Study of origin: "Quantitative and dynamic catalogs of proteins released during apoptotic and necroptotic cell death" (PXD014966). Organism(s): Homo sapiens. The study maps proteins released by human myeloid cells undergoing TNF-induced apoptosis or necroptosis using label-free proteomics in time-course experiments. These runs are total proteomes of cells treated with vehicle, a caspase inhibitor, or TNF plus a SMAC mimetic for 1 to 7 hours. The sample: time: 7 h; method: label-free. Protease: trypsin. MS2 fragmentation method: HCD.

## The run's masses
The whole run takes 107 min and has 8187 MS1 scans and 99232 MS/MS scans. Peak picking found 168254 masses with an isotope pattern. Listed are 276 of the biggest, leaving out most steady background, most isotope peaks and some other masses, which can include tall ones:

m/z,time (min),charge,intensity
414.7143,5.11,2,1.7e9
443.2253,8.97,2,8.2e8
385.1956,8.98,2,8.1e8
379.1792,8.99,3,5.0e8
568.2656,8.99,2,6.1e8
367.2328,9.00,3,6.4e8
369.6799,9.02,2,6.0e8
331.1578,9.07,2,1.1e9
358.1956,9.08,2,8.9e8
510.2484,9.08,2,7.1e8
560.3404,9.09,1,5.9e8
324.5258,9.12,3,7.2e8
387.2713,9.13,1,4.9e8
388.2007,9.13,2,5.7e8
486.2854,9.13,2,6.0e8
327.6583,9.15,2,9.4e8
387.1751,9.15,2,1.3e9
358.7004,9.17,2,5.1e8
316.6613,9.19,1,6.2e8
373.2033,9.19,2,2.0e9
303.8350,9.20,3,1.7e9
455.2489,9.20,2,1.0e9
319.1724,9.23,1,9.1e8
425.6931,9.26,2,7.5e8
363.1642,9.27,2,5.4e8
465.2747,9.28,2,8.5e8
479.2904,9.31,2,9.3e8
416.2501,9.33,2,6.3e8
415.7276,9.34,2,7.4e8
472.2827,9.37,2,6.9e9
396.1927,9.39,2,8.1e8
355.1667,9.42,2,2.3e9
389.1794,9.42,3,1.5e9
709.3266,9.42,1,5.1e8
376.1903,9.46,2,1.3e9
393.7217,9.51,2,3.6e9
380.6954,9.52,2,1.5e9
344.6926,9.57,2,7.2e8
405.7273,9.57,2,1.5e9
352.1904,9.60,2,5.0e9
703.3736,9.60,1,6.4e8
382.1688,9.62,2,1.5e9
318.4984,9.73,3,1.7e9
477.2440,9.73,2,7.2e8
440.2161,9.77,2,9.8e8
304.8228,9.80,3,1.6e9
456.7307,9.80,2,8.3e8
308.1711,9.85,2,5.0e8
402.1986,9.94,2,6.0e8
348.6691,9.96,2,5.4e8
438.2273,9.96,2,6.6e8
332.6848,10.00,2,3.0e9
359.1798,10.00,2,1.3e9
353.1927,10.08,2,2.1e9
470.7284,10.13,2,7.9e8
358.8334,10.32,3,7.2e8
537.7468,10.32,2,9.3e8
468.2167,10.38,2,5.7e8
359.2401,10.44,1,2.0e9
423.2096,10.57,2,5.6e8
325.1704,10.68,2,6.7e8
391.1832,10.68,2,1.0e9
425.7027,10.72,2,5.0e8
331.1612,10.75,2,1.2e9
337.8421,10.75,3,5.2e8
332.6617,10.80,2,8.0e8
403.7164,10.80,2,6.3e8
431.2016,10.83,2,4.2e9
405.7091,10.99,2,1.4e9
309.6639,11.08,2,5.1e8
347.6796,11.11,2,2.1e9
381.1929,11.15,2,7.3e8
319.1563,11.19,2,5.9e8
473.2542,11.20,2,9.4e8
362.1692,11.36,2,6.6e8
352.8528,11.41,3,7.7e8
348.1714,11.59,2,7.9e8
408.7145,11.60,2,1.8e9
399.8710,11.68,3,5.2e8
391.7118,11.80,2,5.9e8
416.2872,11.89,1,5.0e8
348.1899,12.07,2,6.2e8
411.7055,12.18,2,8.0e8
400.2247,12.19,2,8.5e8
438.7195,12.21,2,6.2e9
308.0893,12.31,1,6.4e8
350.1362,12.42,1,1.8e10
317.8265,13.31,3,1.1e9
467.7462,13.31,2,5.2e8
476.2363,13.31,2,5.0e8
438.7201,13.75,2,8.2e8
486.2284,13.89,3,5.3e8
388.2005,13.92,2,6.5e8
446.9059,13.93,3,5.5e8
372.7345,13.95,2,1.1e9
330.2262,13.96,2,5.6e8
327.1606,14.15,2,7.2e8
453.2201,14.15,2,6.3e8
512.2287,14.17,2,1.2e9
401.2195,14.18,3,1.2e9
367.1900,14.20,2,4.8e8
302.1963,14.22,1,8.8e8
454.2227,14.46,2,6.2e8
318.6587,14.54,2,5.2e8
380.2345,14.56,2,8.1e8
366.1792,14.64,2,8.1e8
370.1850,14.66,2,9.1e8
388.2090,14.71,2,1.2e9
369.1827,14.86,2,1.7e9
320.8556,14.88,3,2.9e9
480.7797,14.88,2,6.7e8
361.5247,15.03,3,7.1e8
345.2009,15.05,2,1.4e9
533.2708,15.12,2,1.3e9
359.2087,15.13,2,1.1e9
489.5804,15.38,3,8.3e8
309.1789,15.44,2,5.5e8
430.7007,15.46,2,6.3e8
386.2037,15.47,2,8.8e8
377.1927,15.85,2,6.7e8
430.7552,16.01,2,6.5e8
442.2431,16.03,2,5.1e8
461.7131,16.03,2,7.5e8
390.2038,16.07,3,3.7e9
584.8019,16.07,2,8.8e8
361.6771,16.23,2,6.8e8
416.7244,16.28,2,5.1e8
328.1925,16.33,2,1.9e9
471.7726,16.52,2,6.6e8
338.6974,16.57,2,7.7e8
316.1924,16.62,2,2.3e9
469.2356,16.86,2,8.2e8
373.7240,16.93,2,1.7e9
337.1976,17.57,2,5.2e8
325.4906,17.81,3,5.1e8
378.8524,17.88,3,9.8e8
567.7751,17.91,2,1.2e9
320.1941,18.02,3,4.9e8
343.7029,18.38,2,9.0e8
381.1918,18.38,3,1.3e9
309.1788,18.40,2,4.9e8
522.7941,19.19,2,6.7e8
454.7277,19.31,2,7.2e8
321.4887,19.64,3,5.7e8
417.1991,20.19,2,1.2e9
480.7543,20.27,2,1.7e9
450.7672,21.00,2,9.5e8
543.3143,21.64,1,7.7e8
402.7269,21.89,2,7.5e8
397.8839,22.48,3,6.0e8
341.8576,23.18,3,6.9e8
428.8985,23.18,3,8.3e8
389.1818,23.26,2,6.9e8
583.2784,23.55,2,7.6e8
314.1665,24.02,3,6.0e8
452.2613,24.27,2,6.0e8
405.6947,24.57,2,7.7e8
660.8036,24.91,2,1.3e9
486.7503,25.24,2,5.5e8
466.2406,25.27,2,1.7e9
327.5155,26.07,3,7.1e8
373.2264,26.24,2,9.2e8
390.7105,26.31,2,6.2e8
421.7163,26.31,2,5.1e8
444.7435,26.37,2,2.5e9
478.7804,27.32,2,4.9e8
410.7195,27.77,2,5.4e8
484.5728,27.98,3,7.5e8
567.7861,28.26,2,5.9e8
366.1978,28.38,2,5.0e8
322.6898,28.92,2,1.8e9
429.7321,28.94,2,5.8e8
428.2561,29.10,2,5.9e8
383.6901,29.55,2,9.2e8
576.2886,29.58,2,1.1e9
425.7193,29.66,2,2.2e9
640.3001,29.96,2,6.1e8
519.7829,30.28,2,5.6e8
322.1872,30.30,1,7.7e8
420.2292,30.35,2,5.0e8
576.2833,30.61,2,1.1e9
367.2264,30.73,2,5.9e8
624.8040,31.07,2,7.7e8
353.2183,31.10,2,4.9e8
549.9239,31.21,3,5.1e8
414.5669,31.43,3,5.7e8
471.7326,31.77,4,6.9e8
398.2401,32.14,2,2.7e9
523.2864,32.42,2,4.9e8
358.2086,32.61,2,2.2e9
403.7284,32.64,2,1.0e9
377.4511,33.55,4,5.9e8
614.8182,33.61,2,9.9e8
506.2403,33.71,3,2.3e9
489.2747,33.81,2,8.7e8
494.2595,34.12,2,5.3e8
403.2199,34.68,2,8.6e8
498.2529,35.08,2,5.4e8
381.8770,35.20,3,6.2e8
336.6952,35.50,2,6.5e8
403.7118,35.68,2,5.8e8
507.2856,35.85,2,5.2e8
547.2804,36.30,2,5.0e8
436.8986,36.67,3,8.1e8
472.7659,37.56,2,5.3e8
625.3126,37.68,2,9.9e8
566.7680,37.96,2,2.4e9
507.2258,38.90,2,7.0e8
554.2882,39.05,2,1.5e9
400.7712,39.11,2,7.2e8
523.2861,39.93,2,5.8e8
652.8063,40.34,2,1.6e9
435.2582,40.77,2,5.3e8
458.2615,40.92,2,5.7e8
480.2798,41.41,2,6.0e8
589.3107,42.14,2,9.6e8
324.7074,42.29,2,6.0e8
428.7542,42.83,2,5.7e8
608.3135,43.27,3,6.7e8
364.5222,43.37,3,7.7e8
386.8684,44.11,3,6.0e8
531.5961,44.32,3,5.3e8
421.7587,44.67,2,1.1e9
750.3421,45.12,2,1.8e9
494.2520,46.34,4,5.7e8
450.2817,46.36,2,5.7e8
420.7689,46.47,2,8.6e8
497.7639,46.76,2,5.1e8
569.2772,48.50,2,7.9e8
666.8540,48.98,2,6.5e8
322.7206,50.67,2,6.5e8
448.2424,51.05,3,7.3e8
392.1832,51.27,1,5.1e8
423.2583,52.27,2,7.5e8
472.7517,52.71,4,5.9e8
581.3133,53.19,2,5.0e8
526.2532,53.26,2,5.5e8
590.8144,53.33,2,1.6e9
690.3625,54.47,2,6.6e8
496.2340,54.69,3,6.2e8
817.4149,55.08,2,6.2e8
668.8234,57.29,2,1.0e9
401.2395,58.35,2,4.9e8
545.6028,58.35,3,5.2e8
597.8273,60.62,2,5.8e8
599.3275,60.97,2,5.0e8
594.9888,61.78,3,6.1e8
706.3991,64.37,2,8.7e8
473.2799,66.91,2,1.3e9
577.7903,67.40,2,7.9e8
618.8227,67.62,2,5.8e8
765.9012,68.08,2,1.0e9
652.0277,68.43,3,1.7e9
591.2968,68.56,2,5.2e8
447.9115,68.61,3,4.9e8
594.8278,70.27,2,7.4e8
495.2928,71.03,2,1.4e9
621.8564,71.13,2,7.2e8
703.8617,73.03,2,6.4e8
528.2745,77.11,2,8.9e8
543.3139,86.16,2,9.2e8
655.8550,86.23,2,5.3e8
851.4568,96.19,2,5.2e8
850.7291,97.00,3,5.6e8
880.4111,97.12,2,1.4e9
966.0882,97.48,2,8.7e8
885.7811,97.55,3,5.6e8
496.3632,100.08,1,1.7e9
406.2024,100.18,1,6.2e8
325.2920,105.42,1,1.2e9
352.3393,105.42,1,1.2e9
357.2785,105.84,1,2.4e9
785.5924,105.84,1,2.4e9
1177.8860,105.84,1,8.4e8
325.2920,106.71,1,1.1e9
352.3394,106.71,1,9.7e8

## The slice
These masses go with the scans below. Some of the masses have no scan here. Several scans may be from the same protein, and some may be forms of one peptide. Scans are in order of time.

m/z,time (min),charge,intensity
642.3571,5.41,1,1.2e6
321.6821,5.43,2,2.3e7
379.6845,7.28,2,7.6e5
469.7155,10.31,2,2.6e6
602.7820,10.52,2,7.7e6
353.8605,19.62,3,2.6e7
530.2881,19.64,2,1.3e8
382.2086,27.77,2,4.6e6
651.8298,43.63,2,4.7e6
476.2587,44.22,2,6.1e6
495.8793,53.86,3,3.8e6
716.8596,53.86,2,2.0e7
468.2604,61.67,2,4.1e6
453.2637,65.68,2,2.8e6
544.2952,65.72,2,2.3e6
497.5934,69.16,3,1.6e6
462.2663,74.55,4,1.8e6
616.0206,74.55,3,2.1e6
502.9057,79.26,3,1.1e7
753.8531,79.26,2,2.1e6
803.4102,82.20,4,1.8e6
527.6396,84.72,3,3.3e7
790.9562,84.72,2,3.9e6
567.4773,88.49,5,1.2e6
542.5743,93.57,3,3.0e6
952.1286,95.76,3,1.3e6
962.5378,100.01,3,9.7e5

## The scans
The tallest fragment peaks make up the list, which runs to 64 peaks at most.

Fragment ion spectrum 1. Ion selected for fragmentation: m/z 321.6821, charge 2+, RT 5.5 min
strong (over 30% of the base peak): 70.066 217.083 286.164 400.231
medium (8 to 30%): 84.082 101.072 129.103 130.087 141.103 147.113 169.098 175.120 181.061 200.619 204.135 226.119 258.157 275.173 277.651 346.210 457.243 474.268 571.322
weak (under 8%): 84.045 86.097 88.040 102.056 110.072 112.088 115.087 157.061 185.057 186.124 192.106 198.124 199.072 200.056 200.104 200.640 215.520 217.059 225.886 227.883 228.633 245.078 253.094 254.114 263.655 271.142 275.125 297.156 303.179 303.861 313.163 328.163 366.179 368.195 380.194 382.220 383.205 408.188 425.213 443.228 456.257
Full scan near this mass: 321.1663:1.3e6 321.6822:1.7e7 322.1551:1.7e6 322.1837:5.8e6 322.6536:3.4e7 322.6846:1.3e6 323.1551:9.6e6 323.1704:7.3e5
Rank 1: APQAAGK, probability 99%
Assigned peaks: 70.066 imm P | 84.045 imm Q-NH3 | 84.082 imm K-NH3 | 101.072 imm Q | 129.103 y1-H2O | 130.087 y1-NH3 | 141.103 a2 | 147.113 y1 | 169.098 b2 | 186.124 y2-H2O | 198.124 internal PQ-CO | 200.104 internal QA | 204.135 y2 | 226.119 internal PQ | 271.142 internal QAA | 275.173 y3 | 277.651 y6-NH3^2 | 286.164 y6^2 | 297.156 b3 | 328.163 internal QAAG | 346.210 y4 | 368.195 b4 | 425.213 internal PQAAG | 457.243 y5-NH3 | 474.268 y5 | 571.322 y6

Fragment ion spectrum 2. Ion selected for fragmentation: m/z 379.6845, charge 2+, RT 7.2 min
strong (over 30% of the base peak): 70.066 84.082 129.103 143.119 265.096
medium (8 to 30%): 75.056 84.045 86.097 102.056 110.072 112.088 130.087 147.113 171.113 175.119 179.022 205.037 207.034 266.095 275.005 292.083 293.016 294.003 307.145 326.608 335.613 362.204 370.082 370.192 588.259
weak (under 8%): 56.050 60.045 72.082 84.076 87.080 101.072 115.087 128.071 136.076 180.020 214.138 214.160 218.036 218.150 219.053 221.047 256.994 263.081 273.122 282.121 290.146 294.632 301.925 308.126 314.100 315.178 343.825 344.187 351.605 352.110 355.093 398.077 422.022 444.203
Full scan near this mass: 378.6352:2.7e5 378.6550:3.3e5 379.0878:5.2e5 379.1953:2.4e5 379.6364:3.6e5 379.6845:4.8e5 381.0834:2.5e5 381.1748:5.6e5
Rank 1: GIGSHC[Carbamidomethyl]K, probability 80%
Assigned peaks: 60.045 imm S | 84.082 imm K-NH3 | 86.097 imm L/I | 110.072 imm H | 129.103 y1-H2O | 130.087 y1-NH3 | 143.119 a2 | 147.113 y1 | 171.113 b2 | 282.121 internal GSH | 294.632 y5^2 | 307.145 y2 | 444.203 y3 | 588.259 y5

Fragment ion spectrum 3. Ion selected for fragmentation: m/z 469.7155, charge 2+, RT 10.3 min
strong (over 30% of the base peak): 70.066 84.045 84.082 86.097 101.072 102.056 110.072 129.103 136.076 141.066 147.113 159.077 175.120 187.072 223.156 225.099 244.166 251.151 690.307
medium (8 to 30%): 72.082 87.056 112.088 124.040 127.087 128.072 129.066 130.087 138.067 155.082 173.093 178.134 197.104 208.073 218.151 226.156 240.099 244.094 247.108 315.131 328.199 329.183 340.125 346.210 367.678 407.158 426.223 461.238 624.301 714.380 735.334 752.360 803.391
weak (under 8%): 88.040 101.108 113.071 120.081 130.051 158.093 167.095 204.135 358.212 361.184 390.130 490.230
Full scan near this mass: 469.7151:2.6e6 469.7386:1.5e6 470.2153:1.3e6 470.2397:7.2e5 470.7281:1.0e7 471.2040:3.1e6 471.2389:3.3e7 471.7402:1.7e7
Rank 1: GEQYDQAK, probability 99%
Assigned peaks: 84.045 imm E-H2O | 84.082 imm K-NH3 | 88.040 imm D | 101.072 imm Q | 101.108 imm K | 102.056 imm E | 129.103 y1-H2O | 130.087 y1-NH3 | 136.076 imm Y | 147.113 y1 | 159.077 a2 | 187.072 b2 | 218.151 y2 | 315.131 b3 | 328.199 y3-H2O | 329.183 y3-NH3 | 346.210 y3 | 367.678 y6-H2O^2 | 407.158 internal QYD | 461.238 y4 | 624.301 y5 | 735.334 y6-NH3 | 752.360 y6

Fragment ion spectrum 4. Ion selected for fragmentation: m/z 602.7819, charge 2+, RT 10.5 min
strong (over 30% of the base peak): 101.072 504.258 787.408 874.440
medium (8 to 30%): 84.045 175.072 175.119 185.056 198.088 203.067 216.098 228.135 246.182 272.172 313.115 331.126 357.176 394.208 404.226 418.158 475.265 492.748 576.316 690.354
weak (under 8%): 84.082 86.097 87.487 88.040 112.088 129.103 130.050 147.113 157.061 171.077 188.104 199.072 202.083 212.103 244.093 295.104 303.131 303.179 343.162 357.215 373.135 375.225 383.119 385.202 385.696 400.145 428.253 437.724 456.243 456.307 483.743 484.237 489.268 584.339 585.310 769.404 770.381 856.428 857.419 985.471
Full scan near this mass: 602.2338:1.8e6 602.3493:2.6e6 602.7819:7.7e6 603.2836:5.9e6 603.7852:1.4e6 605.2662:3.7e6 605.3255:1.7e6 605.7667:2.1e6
Rank 1: DSQSPNTATQR, probability 99%
Assigned peaks: 84.045 imm Q-NH3 | 88.040 a1 | 101.072 imm Q | 112.088 imm R-NH3 | 175.072 a2 | 175.119 y1 | 185.056 b2-H2O | 188.104 internal SQ-CO | 198.088 internal SQ-H2O | 203.067 b2 | 212.103 internal PN | 216.098 internal SQ | 303.131 a3 | 303.179 y2 | 313.115 b3-H2O | 331.126 b3 | 385.202 y7-H2O^2 | 385.696 y7-NH3^2 | 394.208 y7^2 | 400.145 b4-H2O | 404.226 y3 | 418.158 b4 | 437.724 y8^2 | 475.265 y4 | 492.748 y9-H2O^2 | 576.316 y5 | 690.354 y6 | 769.404 y7-H2O | 770.381 y7-NH3 | 787.408 y7 | 856.428 y8-H2O | 857.419 y8-NH3 | 874.440 y8 | 985.471 y9-NH3

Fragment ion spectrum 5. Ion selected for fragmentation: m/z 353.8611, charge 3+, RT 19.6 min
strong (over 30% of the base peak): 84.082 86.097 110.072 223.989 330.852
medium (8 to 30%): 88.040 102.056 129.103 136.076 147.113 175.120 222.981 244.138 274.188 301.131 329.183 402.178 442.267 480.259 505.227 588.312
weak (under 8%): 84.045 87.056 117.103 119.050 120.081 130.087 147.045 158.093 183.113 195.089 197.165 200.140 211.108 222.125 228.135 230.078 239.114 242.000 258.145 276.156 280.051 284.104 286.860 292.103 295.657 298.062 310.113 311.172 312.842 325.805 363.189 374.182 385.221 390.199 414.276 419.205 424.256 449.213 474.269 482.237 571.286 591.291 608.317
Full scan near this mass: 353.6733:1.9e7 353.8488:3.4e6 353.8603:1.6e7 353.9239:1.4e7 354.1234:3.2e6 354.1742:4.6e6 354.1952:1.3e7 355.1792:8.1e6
Rank 1: KAELLDNEK, probability 99%
Assigned peaks: 84.045 imm E-H2O | 84.082 imm K-NH3 | 86.097 imm L/I | 87.056 imm N | 88.040 imm D | 102.056 imm E | 129.103 y1-H2O | 130.087 y1-NH3 | 147.113 y1 | 183.113 b2-NH3 | 200.140 b2 | 258.145 y2-H2O | 276.156 y2 | 311.172 b3-H2O | 329.183 b3 | 390.199 y3 | 414.276 a4 | 424.256 b4-H2O | 442.267 b4 | 505.227 y4

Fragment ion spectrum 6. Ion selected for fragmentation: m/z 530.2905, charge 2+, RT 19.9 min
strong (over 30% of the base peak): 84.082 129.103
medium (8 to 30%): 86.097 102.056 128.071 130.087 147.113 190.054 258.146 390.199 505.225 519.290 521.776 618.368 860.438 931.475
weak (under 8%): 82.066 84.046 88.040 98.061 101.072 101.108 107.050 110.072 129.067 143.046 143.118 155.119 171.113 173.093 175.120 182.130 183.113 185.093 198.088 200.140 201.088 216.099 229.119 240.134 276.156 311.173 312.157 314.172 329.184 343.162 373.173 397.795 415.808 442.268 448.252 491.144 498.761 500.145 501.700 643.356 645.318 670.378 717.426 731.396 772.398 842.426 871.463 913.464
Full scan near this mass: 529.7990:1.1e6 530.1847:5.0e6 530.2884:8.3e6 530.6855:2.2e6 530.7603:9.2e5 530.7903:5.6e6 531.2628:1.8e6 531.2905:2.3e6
Same neutral mass as scan 5, in a different charge state and at about the same time. Recurring here: scan 5's b2, b3, b4, y1, y2, y3 and y4.
Rank 1: KAELLDNEK, probability 99%
Assigned peaks: 84.046 imm E-H2O | 84.082 imm K-NH3 | 86.097 imm L/I | 88.040 imm D | 101.108 a1 | 102.056 imm E | 129.103 y1-H2O | 130.087 y1-NH3 | 147.113 y1 | 182.130 b2-H2O | 183.113 b2-NH3 | 200.140 b2 | 258.146 y2-H2O | 276.156 y2 | 311.173 b3-H2O | 312.157 b3-NH3 | 314.172 internal AEL | 329.184 b3 | 343.162 internal LDN | 373.173 y3-NH3 | 390.199 y3 | 442.268 b4 | 505.225 y4 | 521.776 parent-NH3^2 | 670.378 b6 | 731.396 y6 | 842.426 y7-H2O | 860.438 y7 | 913.464 b8 | 931.475 y8

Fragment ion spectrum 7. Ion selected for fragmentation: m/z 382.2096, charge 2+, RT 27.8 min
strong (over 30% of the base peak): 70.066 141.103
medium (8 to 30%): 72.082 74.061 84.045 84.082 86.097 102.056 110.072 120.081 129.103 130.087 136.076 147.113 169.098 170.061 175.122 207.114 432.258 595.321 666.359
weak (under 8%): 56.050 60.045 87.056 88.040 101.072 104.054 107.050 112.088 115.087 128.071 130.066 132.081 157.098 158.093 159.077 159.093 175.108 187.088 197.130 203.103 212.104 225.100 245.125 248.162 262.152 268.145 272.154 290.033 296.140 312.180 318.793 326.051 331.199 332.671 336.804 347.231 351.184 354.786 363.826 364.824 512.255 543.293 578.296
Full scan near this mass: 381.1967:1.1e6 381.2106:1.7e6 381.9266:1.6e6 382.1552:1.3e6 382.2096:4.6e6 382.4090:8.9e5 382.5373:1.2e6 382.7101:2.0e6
Rank 1: PAYGLSR, probability 98%
Assigned peaks: 60.045 imm S | 70.066 imm P | 86.097 imm L/I | 112.088 imm R-NH3 | 136.076 imm Y | 141.103 a2 | 158.093 y1-NH3 | 169.098 b2 | 175.122 y1 | 245.125 y2-NH3 | 262.152 y2 | 432.258 y4 | 578.296 y5-NH3 | 595.321 y5 | 666.359 y6

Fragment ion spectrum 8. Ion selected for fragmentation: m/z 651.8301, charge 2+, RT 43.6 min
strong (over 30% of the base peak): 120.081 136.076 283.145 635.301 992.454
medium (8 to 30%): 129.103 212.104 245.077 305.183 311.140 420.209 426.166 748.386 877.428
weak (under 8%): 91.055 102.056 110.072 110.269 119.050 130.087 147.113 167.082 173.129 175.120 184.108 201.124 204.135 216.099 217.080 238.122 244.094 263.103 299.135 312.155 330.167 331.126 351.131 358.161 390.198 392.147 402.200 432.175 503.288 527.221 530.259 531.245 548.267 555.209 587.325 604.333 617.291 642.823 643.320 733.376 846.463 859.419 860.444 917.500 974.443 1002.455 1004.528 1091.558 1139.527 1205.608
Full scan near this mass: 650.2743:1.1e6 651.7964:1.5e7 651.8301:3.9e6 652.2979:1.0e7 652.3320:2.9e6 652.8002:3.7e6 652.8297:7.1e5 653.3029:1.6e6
Rank 1: PNSSALETLGGEK, probability 99%
Assigned peaks: 102.056 imm E | 129.103 y1-H2O | 130.087 y1-NH3 | 147.113 y1 | 184.108 a2 | 212.104 b2 | 299.135 b3 | 390.198 y4 | 503.288 y5 | 604.333 y6 | 642.823 parent-H2O^2 | 643.320 parent-NH3^2 | 733.376 y7 | 846.463 y8 | 917.500 y9 | 1004.528 y10 | 1091.558 y11 | 1139.527 b12-NH3 | 1205.608 y12

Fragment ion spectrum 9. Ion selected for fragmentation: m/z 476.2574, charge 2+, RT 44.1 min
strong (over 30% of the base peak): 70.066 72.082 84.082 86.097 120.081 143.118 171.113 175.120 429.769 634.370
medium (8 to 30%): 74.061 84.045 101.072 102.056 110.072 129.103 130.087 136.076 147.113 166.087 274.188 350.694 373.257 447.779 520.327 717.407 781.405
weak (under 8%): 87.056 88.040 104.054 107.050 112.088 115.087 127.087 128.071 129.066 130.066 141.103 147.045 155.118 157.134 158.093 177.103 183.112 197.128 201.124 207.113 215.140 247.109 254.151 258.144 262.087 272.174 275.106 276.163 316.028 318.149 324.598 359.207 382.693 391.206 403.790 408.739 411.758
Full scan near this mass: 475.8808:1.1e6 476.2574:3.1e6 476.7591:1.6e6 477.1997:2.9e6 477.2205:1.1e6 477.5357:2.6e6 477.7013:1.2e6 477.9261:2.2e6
Rank 1: AVM[Oxidation]NFVVR, probability 99%
Assigned peaks: 72.082 imm V | 87.056 imm N | 104.054 imm M | 112.088 imm R-NH3 | 120.081 imm F | 143.118 a2 | 158.093 y1-NH3 | 171.113 b2 | 175.120 y1 | 254.151 b3-CH4SO | 262.087 internal M[Oxidation]N | 274.188 y2 | 318.149 b3 | 359.207 y6-CH4SO^2 | 373.257 y3 | 382.693 y6-NH3^2 | 391.206 y6^2 | 520.327 y4 | 634.370 y5 | 717.407 y6-CH4SO | 781.405 y6

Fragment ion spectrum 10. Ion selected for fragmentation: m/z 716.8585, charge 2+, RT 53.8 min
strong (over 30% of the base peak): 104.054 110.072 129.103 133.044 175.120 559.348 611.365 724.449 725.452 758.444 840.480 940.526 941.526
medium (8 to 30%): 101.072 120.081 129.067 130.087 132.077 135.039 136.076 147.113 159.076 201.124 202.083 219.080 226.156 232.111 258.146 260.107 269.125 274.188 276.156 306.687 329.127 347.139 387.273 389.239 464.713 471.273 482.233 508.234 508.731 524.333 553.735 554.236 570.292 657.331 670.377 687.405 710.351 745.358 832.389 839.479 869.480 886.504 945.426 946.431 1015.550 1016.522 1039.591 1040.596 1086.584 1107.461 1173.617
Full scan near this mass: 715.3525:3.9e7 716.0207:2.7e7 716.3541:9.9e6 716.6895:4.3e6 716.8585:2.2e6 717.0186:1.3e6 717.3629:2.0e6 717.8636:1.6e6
Rank 1: AGMSAEQAQGLLEK, probability 99%
Assigned peaks: 101.072 a2 | 104.054 imm M | 129.067 b2 | 129.103 y1-H2O | 130.087 y1-NH3 | 147.113 y1 | 232.111 a3 | 258.146 y2-H2O | 260.107 b3 | 276.156 y2 | 329.127 b4-H2O | 347.139 b4 | 389.239 y3 | 559.348 y5 | 670.377 y6-NH3 | 687.405 y6 | 758.444 y7 | 869.480 y8-NH3 | 886.504 y8 | 1015.550 y9 | 1086.584 y10 | 1173.617 y11
Probable co-eluting peptide: KPTDGASSSNC[Carbamidomethyl]VTDISHLVR (3+, m/z 715.35): 175.120 y1 | 226.156 b2 | 274.188 y2 | 387.273 y3 | 524.333 y4 | 570.292 b6 | 611.365 y5 | 724.449 y6 | 839.479 y7 | 940.526 y8 | 945.426 b10 | 1039.591 y9

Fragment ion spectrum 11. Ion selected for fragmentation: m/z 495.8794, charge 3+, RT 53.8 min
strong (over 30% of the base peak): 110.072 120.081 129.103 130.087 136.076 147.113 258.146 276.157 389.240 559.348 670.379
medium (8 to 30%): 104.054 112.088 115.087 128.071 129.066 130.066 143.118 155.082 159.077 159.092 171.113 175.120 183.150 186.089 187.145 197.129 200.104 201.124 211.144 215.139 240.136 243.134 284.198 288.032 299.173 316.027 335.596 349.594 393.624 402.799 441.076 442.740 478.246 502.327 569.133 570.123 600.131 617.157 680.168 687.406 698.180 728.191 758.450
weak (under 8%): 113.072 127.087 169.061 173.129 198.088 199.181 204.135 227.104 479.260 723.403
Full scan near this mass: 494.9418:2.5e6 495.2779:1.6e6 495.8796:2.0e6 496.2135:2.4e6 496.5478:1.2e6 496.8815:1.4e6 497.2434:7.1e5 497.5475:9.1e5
Relative to scan 10, the neutral mass is about 52.91 Da heavier. Recurring here: scan 10's b2, y1, y2, y3, y5, y6 and y7.
Rank 1: AGMSAEQAQGLLEK plus an iron(III) ion in place of three protons (+52.911 Da), site not determined, probability 90%
Assigned peaks: 104.054 imm M | 129.066 b2 | 129.103 y1-H2O | 130.087 y1-NH3 | 147.113 y1 | 258.146 y2-H2O | 276.157 y2 | 284.198 internal GLL | 299.173 internal QGL | 389.240 y3 | 502.327 y4 | 559.348 y5 | 600.131 b6 | 670.379 y6-NH3 | 687.406 y6 | 728.191 b7 | 758.450 y7

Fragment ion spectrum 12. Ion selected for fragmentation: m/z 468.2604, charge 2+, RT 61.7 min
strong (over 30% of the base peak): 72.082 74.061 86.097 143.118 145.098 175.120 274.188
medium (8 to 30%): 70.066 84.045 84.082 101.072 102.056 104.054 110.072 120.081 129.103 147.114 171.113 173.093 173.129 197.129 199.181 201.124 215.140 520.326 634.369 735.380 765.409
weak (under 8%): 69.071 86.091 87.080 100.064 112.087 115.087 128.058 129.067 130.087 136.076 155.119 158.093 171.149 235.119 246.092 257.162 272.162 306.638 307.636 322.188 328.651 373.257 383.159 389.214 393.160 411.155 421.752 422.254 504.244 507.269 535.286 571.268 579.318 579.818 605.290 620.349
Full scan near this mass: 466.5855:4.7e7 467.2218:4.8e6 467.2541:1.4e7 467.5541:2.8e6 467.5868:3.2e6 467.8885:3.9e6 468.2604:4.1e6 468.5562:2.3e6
Against scan 9, this peptide measures about 15.99 Da lighter. Shared peaks include scan 9's b2, y1, y2, y3, y4 and y5. Shifted by that mass: that scan's y6 to 765.409.
Rank 1: AVMNFVVR, probability 99%
Assigned peaks: 72.082 imm V | 104.054 imm M | 112.087 imm R-NH3 | 120.081 imm F | 143.118 a2 | 158.093 y1-NH3 | 171.113 b2 | 175.120 y1 | 246.092 internal MN | 257.162 y2-NH3 | 274.188 y2 | 373.257 y3 | 393.160 internal MNF | 520.326 y4 | 634.369 y5 | 765.409 y6

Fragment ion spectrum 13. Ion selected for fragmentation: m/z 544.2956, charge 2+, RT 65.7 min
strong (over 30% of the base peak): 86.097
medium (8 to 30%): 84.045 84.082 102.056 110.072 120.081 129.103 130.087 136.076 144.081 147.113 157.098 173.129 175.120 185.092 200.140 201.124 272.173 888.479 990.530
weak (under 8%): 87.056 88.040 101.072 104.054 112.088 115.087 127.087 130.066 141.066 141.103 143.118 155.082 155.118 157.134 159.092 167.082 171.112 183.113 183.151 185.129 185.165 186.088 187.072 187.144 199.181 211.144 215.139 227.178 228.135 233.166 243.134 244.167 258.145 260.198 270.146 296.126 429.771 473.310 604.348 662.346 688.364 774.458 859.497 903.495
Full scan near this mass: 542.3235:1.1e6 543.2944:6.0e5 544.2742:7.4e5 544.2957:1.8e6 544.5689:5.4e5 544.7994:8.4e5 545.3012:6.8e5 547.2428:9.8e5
Rank 1: PSEGLMNVLK, probability 99%
Assigned peaks: 84.045 imm E-H2O | 84.082 imm K-NH3 | 86.097 imm L/I | 87.056 imm N | 102.056 imm E | 104.054 imm M | 129.103 y1-H2O | 130.087 y1-NH3 | 147.113 y1 | 157.098 a2 | 167.082 b2-H2O | 185.092 b2 | 260.198 y2 | 296.126 b3-H2O | 473.310 y4 | 604.348 y5 | 774.458 y7 | 903.495 y8 | 990.530 y9

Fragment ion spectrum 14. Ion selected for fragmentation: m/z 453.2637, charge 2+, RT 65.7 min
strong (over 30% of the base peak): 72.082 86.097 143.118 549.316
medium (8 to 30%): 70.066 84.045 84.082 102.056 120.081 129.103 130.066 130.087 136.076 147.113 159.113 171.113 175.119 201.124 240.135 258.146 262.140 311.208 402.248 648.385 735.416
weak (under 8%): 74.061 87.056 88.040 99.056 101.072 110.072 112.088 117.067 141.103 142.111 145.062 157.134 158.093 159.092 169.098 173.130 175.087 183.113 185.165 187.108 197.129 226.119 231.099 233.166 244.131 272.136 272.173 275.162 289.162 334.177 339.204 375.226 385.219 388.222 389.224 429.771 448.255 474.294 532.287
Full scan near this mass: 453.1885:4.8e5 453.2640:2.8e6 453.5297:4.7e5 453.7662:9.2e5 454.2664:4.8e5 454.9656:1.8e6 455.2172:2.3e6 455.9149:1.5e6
Rank 1: GLSVFLNR, probability 99%
Assigned peaks: 72.082 imm V | 86.097 imm L/I | 87.056 imm N | 112.088 imm R-NH3 | 120.081 imm F | 143.118 a2 | 158.093 y1-NH3 | 159.113 internal SV-CO | 169.098 internal SV-H2O | 171.113 b2 | 173.130 internal LS-CO | 175.119 y1 | 183.113 internal LS-H2O | 187.108 internal SV | 201.124 internal LS | 240.135 b3-H2O | 258.146 b3 | 272.136 y2-NH3 | 275.162 y4^2 | 289.162 y2 | 334.177 internal SVF | 339.204 b4-H2O | 385.219 y3-NH3 | 402.248 y3 | 532.287 y4-NH3 | 549.316 y4 | 648.385 y5 | 735.416 y6

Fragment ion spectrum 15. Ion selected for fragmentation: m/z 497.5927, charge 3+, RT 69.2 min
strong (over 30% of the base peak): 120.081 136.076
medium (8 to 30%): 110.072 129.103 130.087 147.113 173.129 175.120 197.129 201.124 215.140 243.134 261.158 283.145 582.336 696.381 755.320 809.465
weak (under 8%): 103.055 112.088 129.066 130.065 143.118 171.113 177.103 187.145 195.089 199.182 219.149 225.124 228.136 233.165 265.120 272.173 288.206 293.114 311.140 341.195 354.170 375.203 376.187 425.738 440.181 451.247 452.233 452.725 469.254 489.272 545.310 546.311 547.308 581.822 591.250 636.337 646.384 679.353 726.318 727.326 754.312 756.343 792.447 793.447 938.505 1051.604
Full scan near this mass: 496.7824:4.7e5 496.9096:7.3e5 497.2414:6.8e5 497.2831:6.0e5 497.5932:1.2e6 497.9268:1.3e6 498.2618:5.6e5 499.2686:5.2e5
Rank 1: FYELELNIQGHK, probability 99%
Assigned peaks: 110.072 imm H | 120.081 imm F | 129.103 y1-H2O | 130.087 y1-NH3 | 136.076 imm Y | 147.113 y1 | 195.089 internal GH | 215.140 internal EL-CO | 225.124 internal EL-H2O | 228.136 internal LN | 243.134 internal EL | 265.120 internal YE-CO | 283.145 a2 | 293.114 internal YE | 311.140 b2 | 341.195 y3 | 440.181 b3 | 452.233 y4-NH3 | 469.254 y4 | 581.822 y10-H2O^2 | 582.336 y5 | 679.353 y6-NH3 | 696.381 y6 | 792.447 y7-NH3 | 809.465 y7 | 938.505 y8 | 1051.604 y9
Probable co-eluting peptide: DRFDGYVFLDNK (3+, m/z 496.91): 261.158 y2 | 376.187 y3 | 489.272 y4 | 591.250 b5 | 636.337 y5 | 754.312 b6

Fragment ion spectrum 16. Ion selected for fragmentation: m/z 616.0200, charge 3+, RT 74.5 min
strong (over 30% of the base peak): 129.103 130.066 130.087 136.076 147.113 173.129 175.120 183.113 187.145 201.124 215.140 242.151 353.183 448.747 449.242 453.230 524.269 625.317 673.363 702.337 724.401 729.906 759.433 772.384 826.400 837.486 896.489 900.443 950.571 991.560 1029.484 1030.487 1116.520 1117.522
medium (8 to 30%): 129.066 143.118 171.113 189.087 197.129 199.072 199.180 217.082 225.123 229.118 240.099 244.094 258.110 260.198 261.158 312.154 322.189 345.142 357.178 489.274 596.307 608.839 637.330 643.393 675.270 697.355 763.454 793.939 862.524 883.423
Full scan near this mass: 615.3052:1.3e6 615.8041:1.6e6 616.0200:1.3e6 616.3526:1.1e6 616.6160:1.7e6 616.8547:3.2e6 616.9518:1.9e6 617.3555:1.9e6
Rank 1: PIRDIEIIHEELQLK, probability 99%
Assigned peaks: 129.103 y1-H2O | 130.087 y1-NH3 | 147.113 y1 | 175.120 b3-H2O^2 | 260.198 y2 | 448.747 y7^2 | 608.839 b10^2 | 673.363 b11^2 | 724.401 b6 | 729.906 b12^2 | 759.433 y6 | 793.939 b13^2 | 837.486 b7 | 896.489 y7 | 950.571 b8 | 991.560 y8-H2O

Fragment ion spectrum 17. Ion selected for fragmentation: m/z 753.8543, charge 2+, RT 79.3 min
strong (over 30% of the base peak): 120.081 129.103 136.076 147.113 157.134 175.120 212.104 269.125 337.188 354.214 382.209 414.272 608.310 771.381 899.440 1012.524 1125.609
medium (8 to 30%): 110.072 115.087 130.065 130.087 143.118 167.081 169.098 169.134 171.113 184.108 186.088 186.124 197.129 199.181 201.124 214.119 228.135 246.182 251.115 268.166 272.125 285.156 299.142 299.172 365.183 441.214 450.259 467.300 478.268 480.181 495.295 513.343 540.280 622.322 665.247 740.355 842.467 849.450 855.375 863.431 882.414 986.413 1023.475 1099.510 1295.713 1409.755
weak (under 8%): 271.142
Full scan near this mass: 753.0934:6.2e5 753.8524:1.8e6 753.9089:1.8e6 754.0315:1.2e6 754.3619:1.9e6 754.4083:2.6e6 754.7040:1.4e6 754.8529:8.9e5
Rank 1: NVGLDIEAEVPAVK + an iron(III) ion in place of three protons (+52.911 Da) (site open), probability 90%
Assigned peaks: 129.103 y1-H2O | 130.087 y1-NH3 | 147.113 y1 | 186.124 a2 | 214.119 b2 | 246.182 y2 | 271.142 b3 | 414.272 y4 | 513.343 y5 | 665.247 b6 | 842.467 y8

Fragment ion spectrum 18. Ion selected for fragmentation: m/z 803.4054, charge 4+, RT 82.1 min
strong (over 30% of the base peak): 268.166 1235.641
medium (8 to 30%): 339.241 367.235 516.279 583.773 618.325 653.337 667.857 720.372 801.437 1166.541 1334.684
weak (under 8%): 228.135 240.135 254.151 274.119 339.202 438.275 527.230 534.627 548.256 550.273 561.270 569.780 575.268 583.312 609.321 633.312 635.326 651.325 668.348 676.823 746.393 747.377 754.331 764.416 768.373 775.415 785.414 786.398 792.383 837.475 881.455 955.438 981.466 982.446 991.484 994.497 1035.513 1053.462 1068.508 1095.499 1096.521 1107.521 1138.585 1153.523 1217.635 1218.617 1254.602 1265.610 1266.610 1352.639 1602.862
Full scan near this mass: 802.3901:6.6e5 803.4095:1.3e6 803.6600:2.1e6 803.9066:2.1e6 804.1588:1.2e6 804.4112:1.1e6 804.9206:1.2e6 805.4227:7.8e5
Rank 1: INNAHTIGC[Carbamidomethyl]NAVSWAPAVVPGSLIDHPSGQK, probability 99%
Assigned peaks: 228.135 b2 | 240.135 internal APA | 254.151 internal VPG | 268.166 internal PAV | 274.119 internal SW | 339.202 internal APAV | 367.235 internal PAVV | 516.279 y5 | 534.627 y16^3 | 548.256 b10^2 | 550.273 b5 | 583.312 internal PGSLID | 583.773 b11^2 | 609.321 y12-H2O^2 | 618.325 y12^2 | 633.312 b12^2 | 635.326 y6-H2O | 651.325 b6 | 653.337 y6 | 667.857 y13^2 | 676.823 b13^2 | 746.393 b7-H2O | 747.377 b7-NH3 | 768.373 y7 | 801.437 y16^2 | 881.455 y8 | 981.466 b9 | 1095.499 b10 | 1138.585 y11 | 1166.541 b11 | 1217.635 y12-H2O | 1218.617 y12-NH3 | 1235.641 y12 | 1265.610 b12 | 1266.610 b12 13C | 1352.639 b13

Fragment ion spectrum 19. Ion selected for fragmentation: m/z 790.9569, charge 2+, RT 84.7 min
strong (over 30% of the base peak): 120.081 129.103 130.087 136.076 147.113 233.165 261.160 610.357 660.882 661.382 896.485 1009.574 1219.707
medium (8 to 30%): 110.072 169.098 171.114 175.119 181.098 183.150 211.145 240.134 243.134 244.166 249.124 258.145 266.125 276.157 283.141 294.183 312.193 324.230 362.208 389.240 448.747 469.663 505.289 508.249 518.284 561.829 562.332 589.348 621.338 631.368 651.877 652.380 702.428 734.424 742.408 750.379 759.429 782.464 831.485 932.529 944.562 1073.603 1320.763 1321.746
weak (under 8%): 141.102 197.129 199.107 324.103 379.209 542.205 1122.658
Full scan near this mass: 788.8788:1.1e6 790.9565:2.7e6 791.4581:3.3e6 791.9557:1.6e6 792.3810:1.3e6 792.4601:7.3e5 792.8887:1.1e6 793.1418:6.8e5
Rank 1: IFTPLLHQIELEK, probability 99%
Assigned peaks: 110.072 imm H | 120.081 imm F | 129.103 y1-H2O | 130.087 y1-NH3 | 147.113 y1 | 171.114 internal TP-CO | 181.098 internal TP-H2O | 183.150 internal PL-CO | 199.107 internal TP | 211.145 internal PL | 233.165 a2 | 243.134 internal IE | 249.124 internal FT | 258.145 y2-H2O | 261.160 b2 | 266.125 internal HQ | 276.157 y2 | 294.183 internal TPL-H2O | 312.193 internal TPL | 324.230 internal PLL | 362.208 b3 | 379.209 internal LHQ | 389.240 y3 | 448.747 y7^2 | 505.289 y8^2 | 508.249 internal HQIE | 518.284 y4 | 561.829 y9^2 | 562.332 y9^2 13C | 589.348 internal PLLHQ | 610.357 y10^2 | 631.368 y5 | 651.877 y11-H2O^2 | 652.380 y11-H2O^2 13C | 660.882 y11^2 | 661.382 y11^2 13C | 702.428 internal PLLHQI | 734.424 y12^2 | 742.408 y6-NH3 | 759.429 y6 | 896.485 y7 | 932.529 b8-H2O | 1009.574 y8 | 1122.658 y9 | 1219.707 y10 | 1320.763 y11

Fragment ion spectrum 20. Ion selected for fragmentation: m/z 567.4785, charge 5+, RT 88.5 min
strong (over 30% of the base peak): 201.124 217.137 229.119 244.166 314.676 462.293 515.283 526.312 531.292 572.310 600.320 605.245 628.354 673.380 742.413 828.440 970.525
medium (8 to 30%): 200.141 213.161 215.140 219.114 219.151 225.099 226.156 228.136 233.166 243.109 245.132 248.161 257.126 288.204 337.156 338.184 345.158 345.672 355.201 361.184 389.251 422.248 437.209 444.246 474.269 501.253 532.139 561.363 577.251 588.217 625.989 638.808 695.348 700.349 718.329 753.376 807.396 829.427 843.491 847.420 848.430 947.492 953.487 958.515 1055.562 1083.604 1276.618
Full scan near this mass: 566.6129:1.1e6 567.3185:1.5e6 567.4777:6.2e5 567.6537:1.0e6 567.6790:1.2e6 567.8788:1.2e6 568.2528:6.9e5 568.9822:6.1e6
Rank 1: GAHN[Ammonia-loss]GQGLGNAFLSHISAC[Carbamidomethyl]DGIFHLTR, probability 25% / GAHNGQ[Ammonia-loss]GLGNAFLSHISAC[Carbamidomethyl]DGIFHLTR, probability 15%
These differ only in where the modification sits.
Assigned peaks (best match): 228.136 internal GLG | 243.109 internal GQG | 338.184 internal LSH | 389.251 y3 | 422.248 y7^2 | 526.312 y4 | 577.251 a7 | 588.217 b7-NH3 | 605.245 b7 | 638.808 y11^2 | 673.380 y5 | 695.348 y12^2 | 718.329 b8 | 807.396 y14^2 | 843.491 y7 | 958.515 y8 | 1276.618 y11

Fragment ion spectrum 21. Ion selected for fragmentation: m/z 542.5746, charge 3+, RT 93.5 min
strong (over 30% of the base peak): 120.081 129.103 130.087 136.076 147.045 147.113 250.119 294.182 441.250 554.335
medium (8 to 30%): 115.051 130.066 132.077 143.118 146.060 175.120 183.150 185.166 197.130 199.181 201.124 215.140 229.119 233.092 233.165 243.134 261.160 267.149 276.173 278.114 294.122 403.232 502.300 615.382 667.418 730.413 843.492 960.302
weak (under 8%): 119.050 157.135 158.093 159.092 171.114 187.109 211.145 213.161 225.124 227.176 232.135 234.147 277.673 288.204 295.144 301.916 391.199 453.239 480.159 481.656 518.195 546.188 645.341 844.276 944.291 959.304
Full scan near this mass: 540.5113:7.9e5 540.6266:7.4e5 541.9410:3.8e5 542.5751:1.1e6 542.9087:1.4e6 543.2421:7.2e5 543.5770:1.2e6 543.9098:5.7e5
Rank 1: NYIVEDGDIIFFK, carrying an iron(III) ion in place of three protons (+52.911 Da) at an undetermined site, probability 90%
Assigned peaks: 120.081 imm F | 129.103 y1-H2O | 130.087 y1-NH3 | 136.076 imm Y | 147.113 y1 | 185.166 internal IV-CO | 199.181 internal II-CO | 201.124 internal DI-CO | 213.161 internal IV | 227.176 internal II | 229.119 internal DI | 233.165 internal IF-CO | 250.119 a2 | 261.160 internal IF | 267.149 internal FF-CO | 276.173 y2-H2O | 277.673 y4^2 | 278.114 b2 | 294.182 y2 | 295.144 internal FF | 391.199 b3 | 441.250 y3 | 554.335 y4 | 667.418 y5 | 844.276 b7 | 959.304 b8

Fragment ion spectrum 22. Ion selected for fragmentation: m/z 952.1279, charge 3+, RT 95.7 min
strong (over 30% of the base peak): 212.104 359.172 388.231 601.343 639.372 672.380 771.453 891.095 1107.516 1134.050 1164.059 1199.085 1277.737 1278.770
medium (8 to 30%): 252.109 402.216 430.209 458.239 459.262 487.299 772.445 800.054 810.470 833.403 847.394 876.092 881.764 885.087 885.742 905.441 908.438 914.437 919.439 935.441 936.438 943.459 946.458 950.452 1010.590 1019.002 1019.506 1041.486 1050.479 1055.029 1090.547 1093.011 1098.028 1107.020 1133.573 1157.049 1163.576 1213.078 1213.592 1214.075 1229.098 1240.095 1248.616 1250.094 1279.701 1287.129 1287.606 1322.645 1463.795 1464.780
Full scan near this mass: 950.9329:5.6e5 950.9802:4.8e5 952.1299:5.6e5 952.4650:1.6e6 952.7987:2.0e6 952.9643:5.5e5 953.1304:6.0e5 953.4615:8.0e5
Rank 1: no confident match

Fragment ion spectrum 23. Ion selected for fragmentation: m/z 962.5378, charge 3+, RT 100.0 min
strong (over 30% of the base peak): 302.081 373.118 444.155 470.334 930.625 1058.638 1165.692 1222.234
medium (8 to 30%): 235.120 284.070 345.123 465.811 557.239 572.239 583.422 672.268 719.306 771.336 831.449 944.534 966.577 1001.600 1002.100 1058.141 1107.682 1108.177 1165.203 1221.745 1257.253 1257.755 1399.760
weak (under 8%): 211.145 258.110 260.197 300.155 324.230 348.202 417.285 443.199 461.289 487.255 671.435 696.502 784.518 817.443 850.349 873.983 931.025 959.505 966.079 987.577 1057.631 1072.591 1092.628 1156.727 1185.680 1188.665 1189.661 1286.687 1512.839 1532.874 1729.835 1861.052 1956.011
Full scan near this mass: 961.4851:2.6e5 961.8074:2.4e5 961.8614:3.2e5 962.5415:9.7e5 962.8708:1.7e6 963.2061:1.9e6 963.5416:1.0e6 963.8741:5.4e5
Rank 1: C[Pyro-carbamidomethyl]SAAALDVLANVFREELLPHLLPLLK, probability 70%
Assigned peaks: 211.145 internal LP | 235.120 internal PH | 260.197 y2 | 284.070 b3-H2O | 300.155 internal ALD | 302.081 b3 | 324.230 internal LLP | 345.123 a4 | 348.202 internal LPH | 373.118 b4 | 417.285 y7^2 | 444.155 b5 | 461.289 internal LLPH | 465.811 y8^2 | 470.334 y4 | 557.239 b6 | 583.422 y5 | 672.268 b7 | 696.502 y6 | 771.336 b8 | 930.625 y8 | 966.079 y16^2 | 966.577 y16^2 13C | 1001.600 y17^2 | 1002.100 y17^2 13C | 1058.141 y18^2 | 1058.638 y18^2 13C | 1107.682 y19^2 | 1108.177 y19^2 13C | 1165.203 y20^2 | 1221.745 y21^2 | 1257.253 y22^2 | 1257.755 y22^2 13C | 1729.835 b16 | 1956.011 b18

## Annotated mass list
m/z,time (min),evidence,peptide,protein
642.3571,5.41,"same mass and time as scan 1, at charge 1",APQAAGK,OLA1
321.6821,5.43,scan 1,APQAAGK,OLA1
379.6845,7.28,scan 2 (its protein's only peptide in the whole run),GIGSHC[Carbamidomethyl]K (uncertain),"DCAF6, if the peptide is right (rests on one peptide)"
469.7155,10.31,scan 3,GEQYDQAK,CNOT1
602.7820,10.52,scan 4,DSQSPNTATQR,TNPO2
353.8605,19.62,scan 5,KAELLDNEK,CACYBP
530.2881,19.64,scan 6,KAELLDNEK,CACYBP
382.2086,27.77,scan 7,PAYGLSR,TAGLN2
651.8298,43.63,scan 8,PNSSALETLGGEK,STK10
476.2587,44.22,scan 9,AVM[Oxidation]NFVVR,PLOD3
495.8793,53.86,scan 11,AGMSAEQAQGLLEK with an iron(III) ion in place of three protons (+52.911 Da); the site is not settled,GSTK1
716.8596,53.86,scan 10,AGMSAEQAQGLLEK,GSTK1
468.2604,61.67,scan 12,AVMNFVVR,PLOD3
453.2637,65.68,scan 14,GLSVFLNR,GPNMB
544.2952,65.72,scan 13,PSEGLMNVLK,CACYBP
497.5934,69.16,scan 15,FYELELNIQGHK,USP48
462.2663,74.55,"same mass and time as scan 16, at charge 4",PIRDIEIIHEELQLK,OLA1
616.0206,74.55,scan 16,PIRDIEIIHEELQLK,OLA1
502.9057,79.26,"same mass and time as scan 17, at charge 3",NVGLDIEAEVPAVK with an iron(III) ion in place of three protons (+52.911 Da); the site is not settled,CCT8
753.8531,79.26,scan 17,"NVGLDIEAEVPAVK plus an iron(III) ion in place of three protons (+52.911 Da), site not determined",CCT8
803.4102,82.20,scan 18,INNAHTIGC[Carbamidomethyl]NAVSWAPAVVPGSLIDHPSGQK,SEC13
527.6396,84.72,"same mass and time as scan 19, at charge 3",IFTPLLHQIELEK,G6PD
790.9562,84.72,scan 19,IFTPLLHQIELEK,G6PD
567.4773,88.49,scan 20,GAHN[Ammonia-loss]GQGLGNAFLSHISAC[Carbamidomethyl]DGIFHLTR (only a guess),"OLA1, if the peptide is right"
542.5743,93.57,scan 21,"NYIVEDGDIIFFK, carrying an iron(III) ion in place of three protons (+52.911 Da) at an undetermined site",OLA1
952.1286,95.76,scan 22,not assigned,-
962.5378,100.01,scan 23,C[Pyro-carbamidomethyl]SAAALDVLANVFREELLPHLLPLLK (uncertain),"TNPO2, if the peptide is right"

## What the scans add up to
- Scans 1, 16 and 21: 3 peptides of Obg-like ATPase 1 (OLA1, Q9NTK5). These scans cover residues 141-155, 327-333 and 374-386 of its 396 residues. Scan 20 may belong here too.
- Scans 5, 6 and 13: 2 peptides of Calcyclin-binding protein (CACYBP, Q9HB71). These scans cover residues 51-59 and 187-196 of its 228 residues.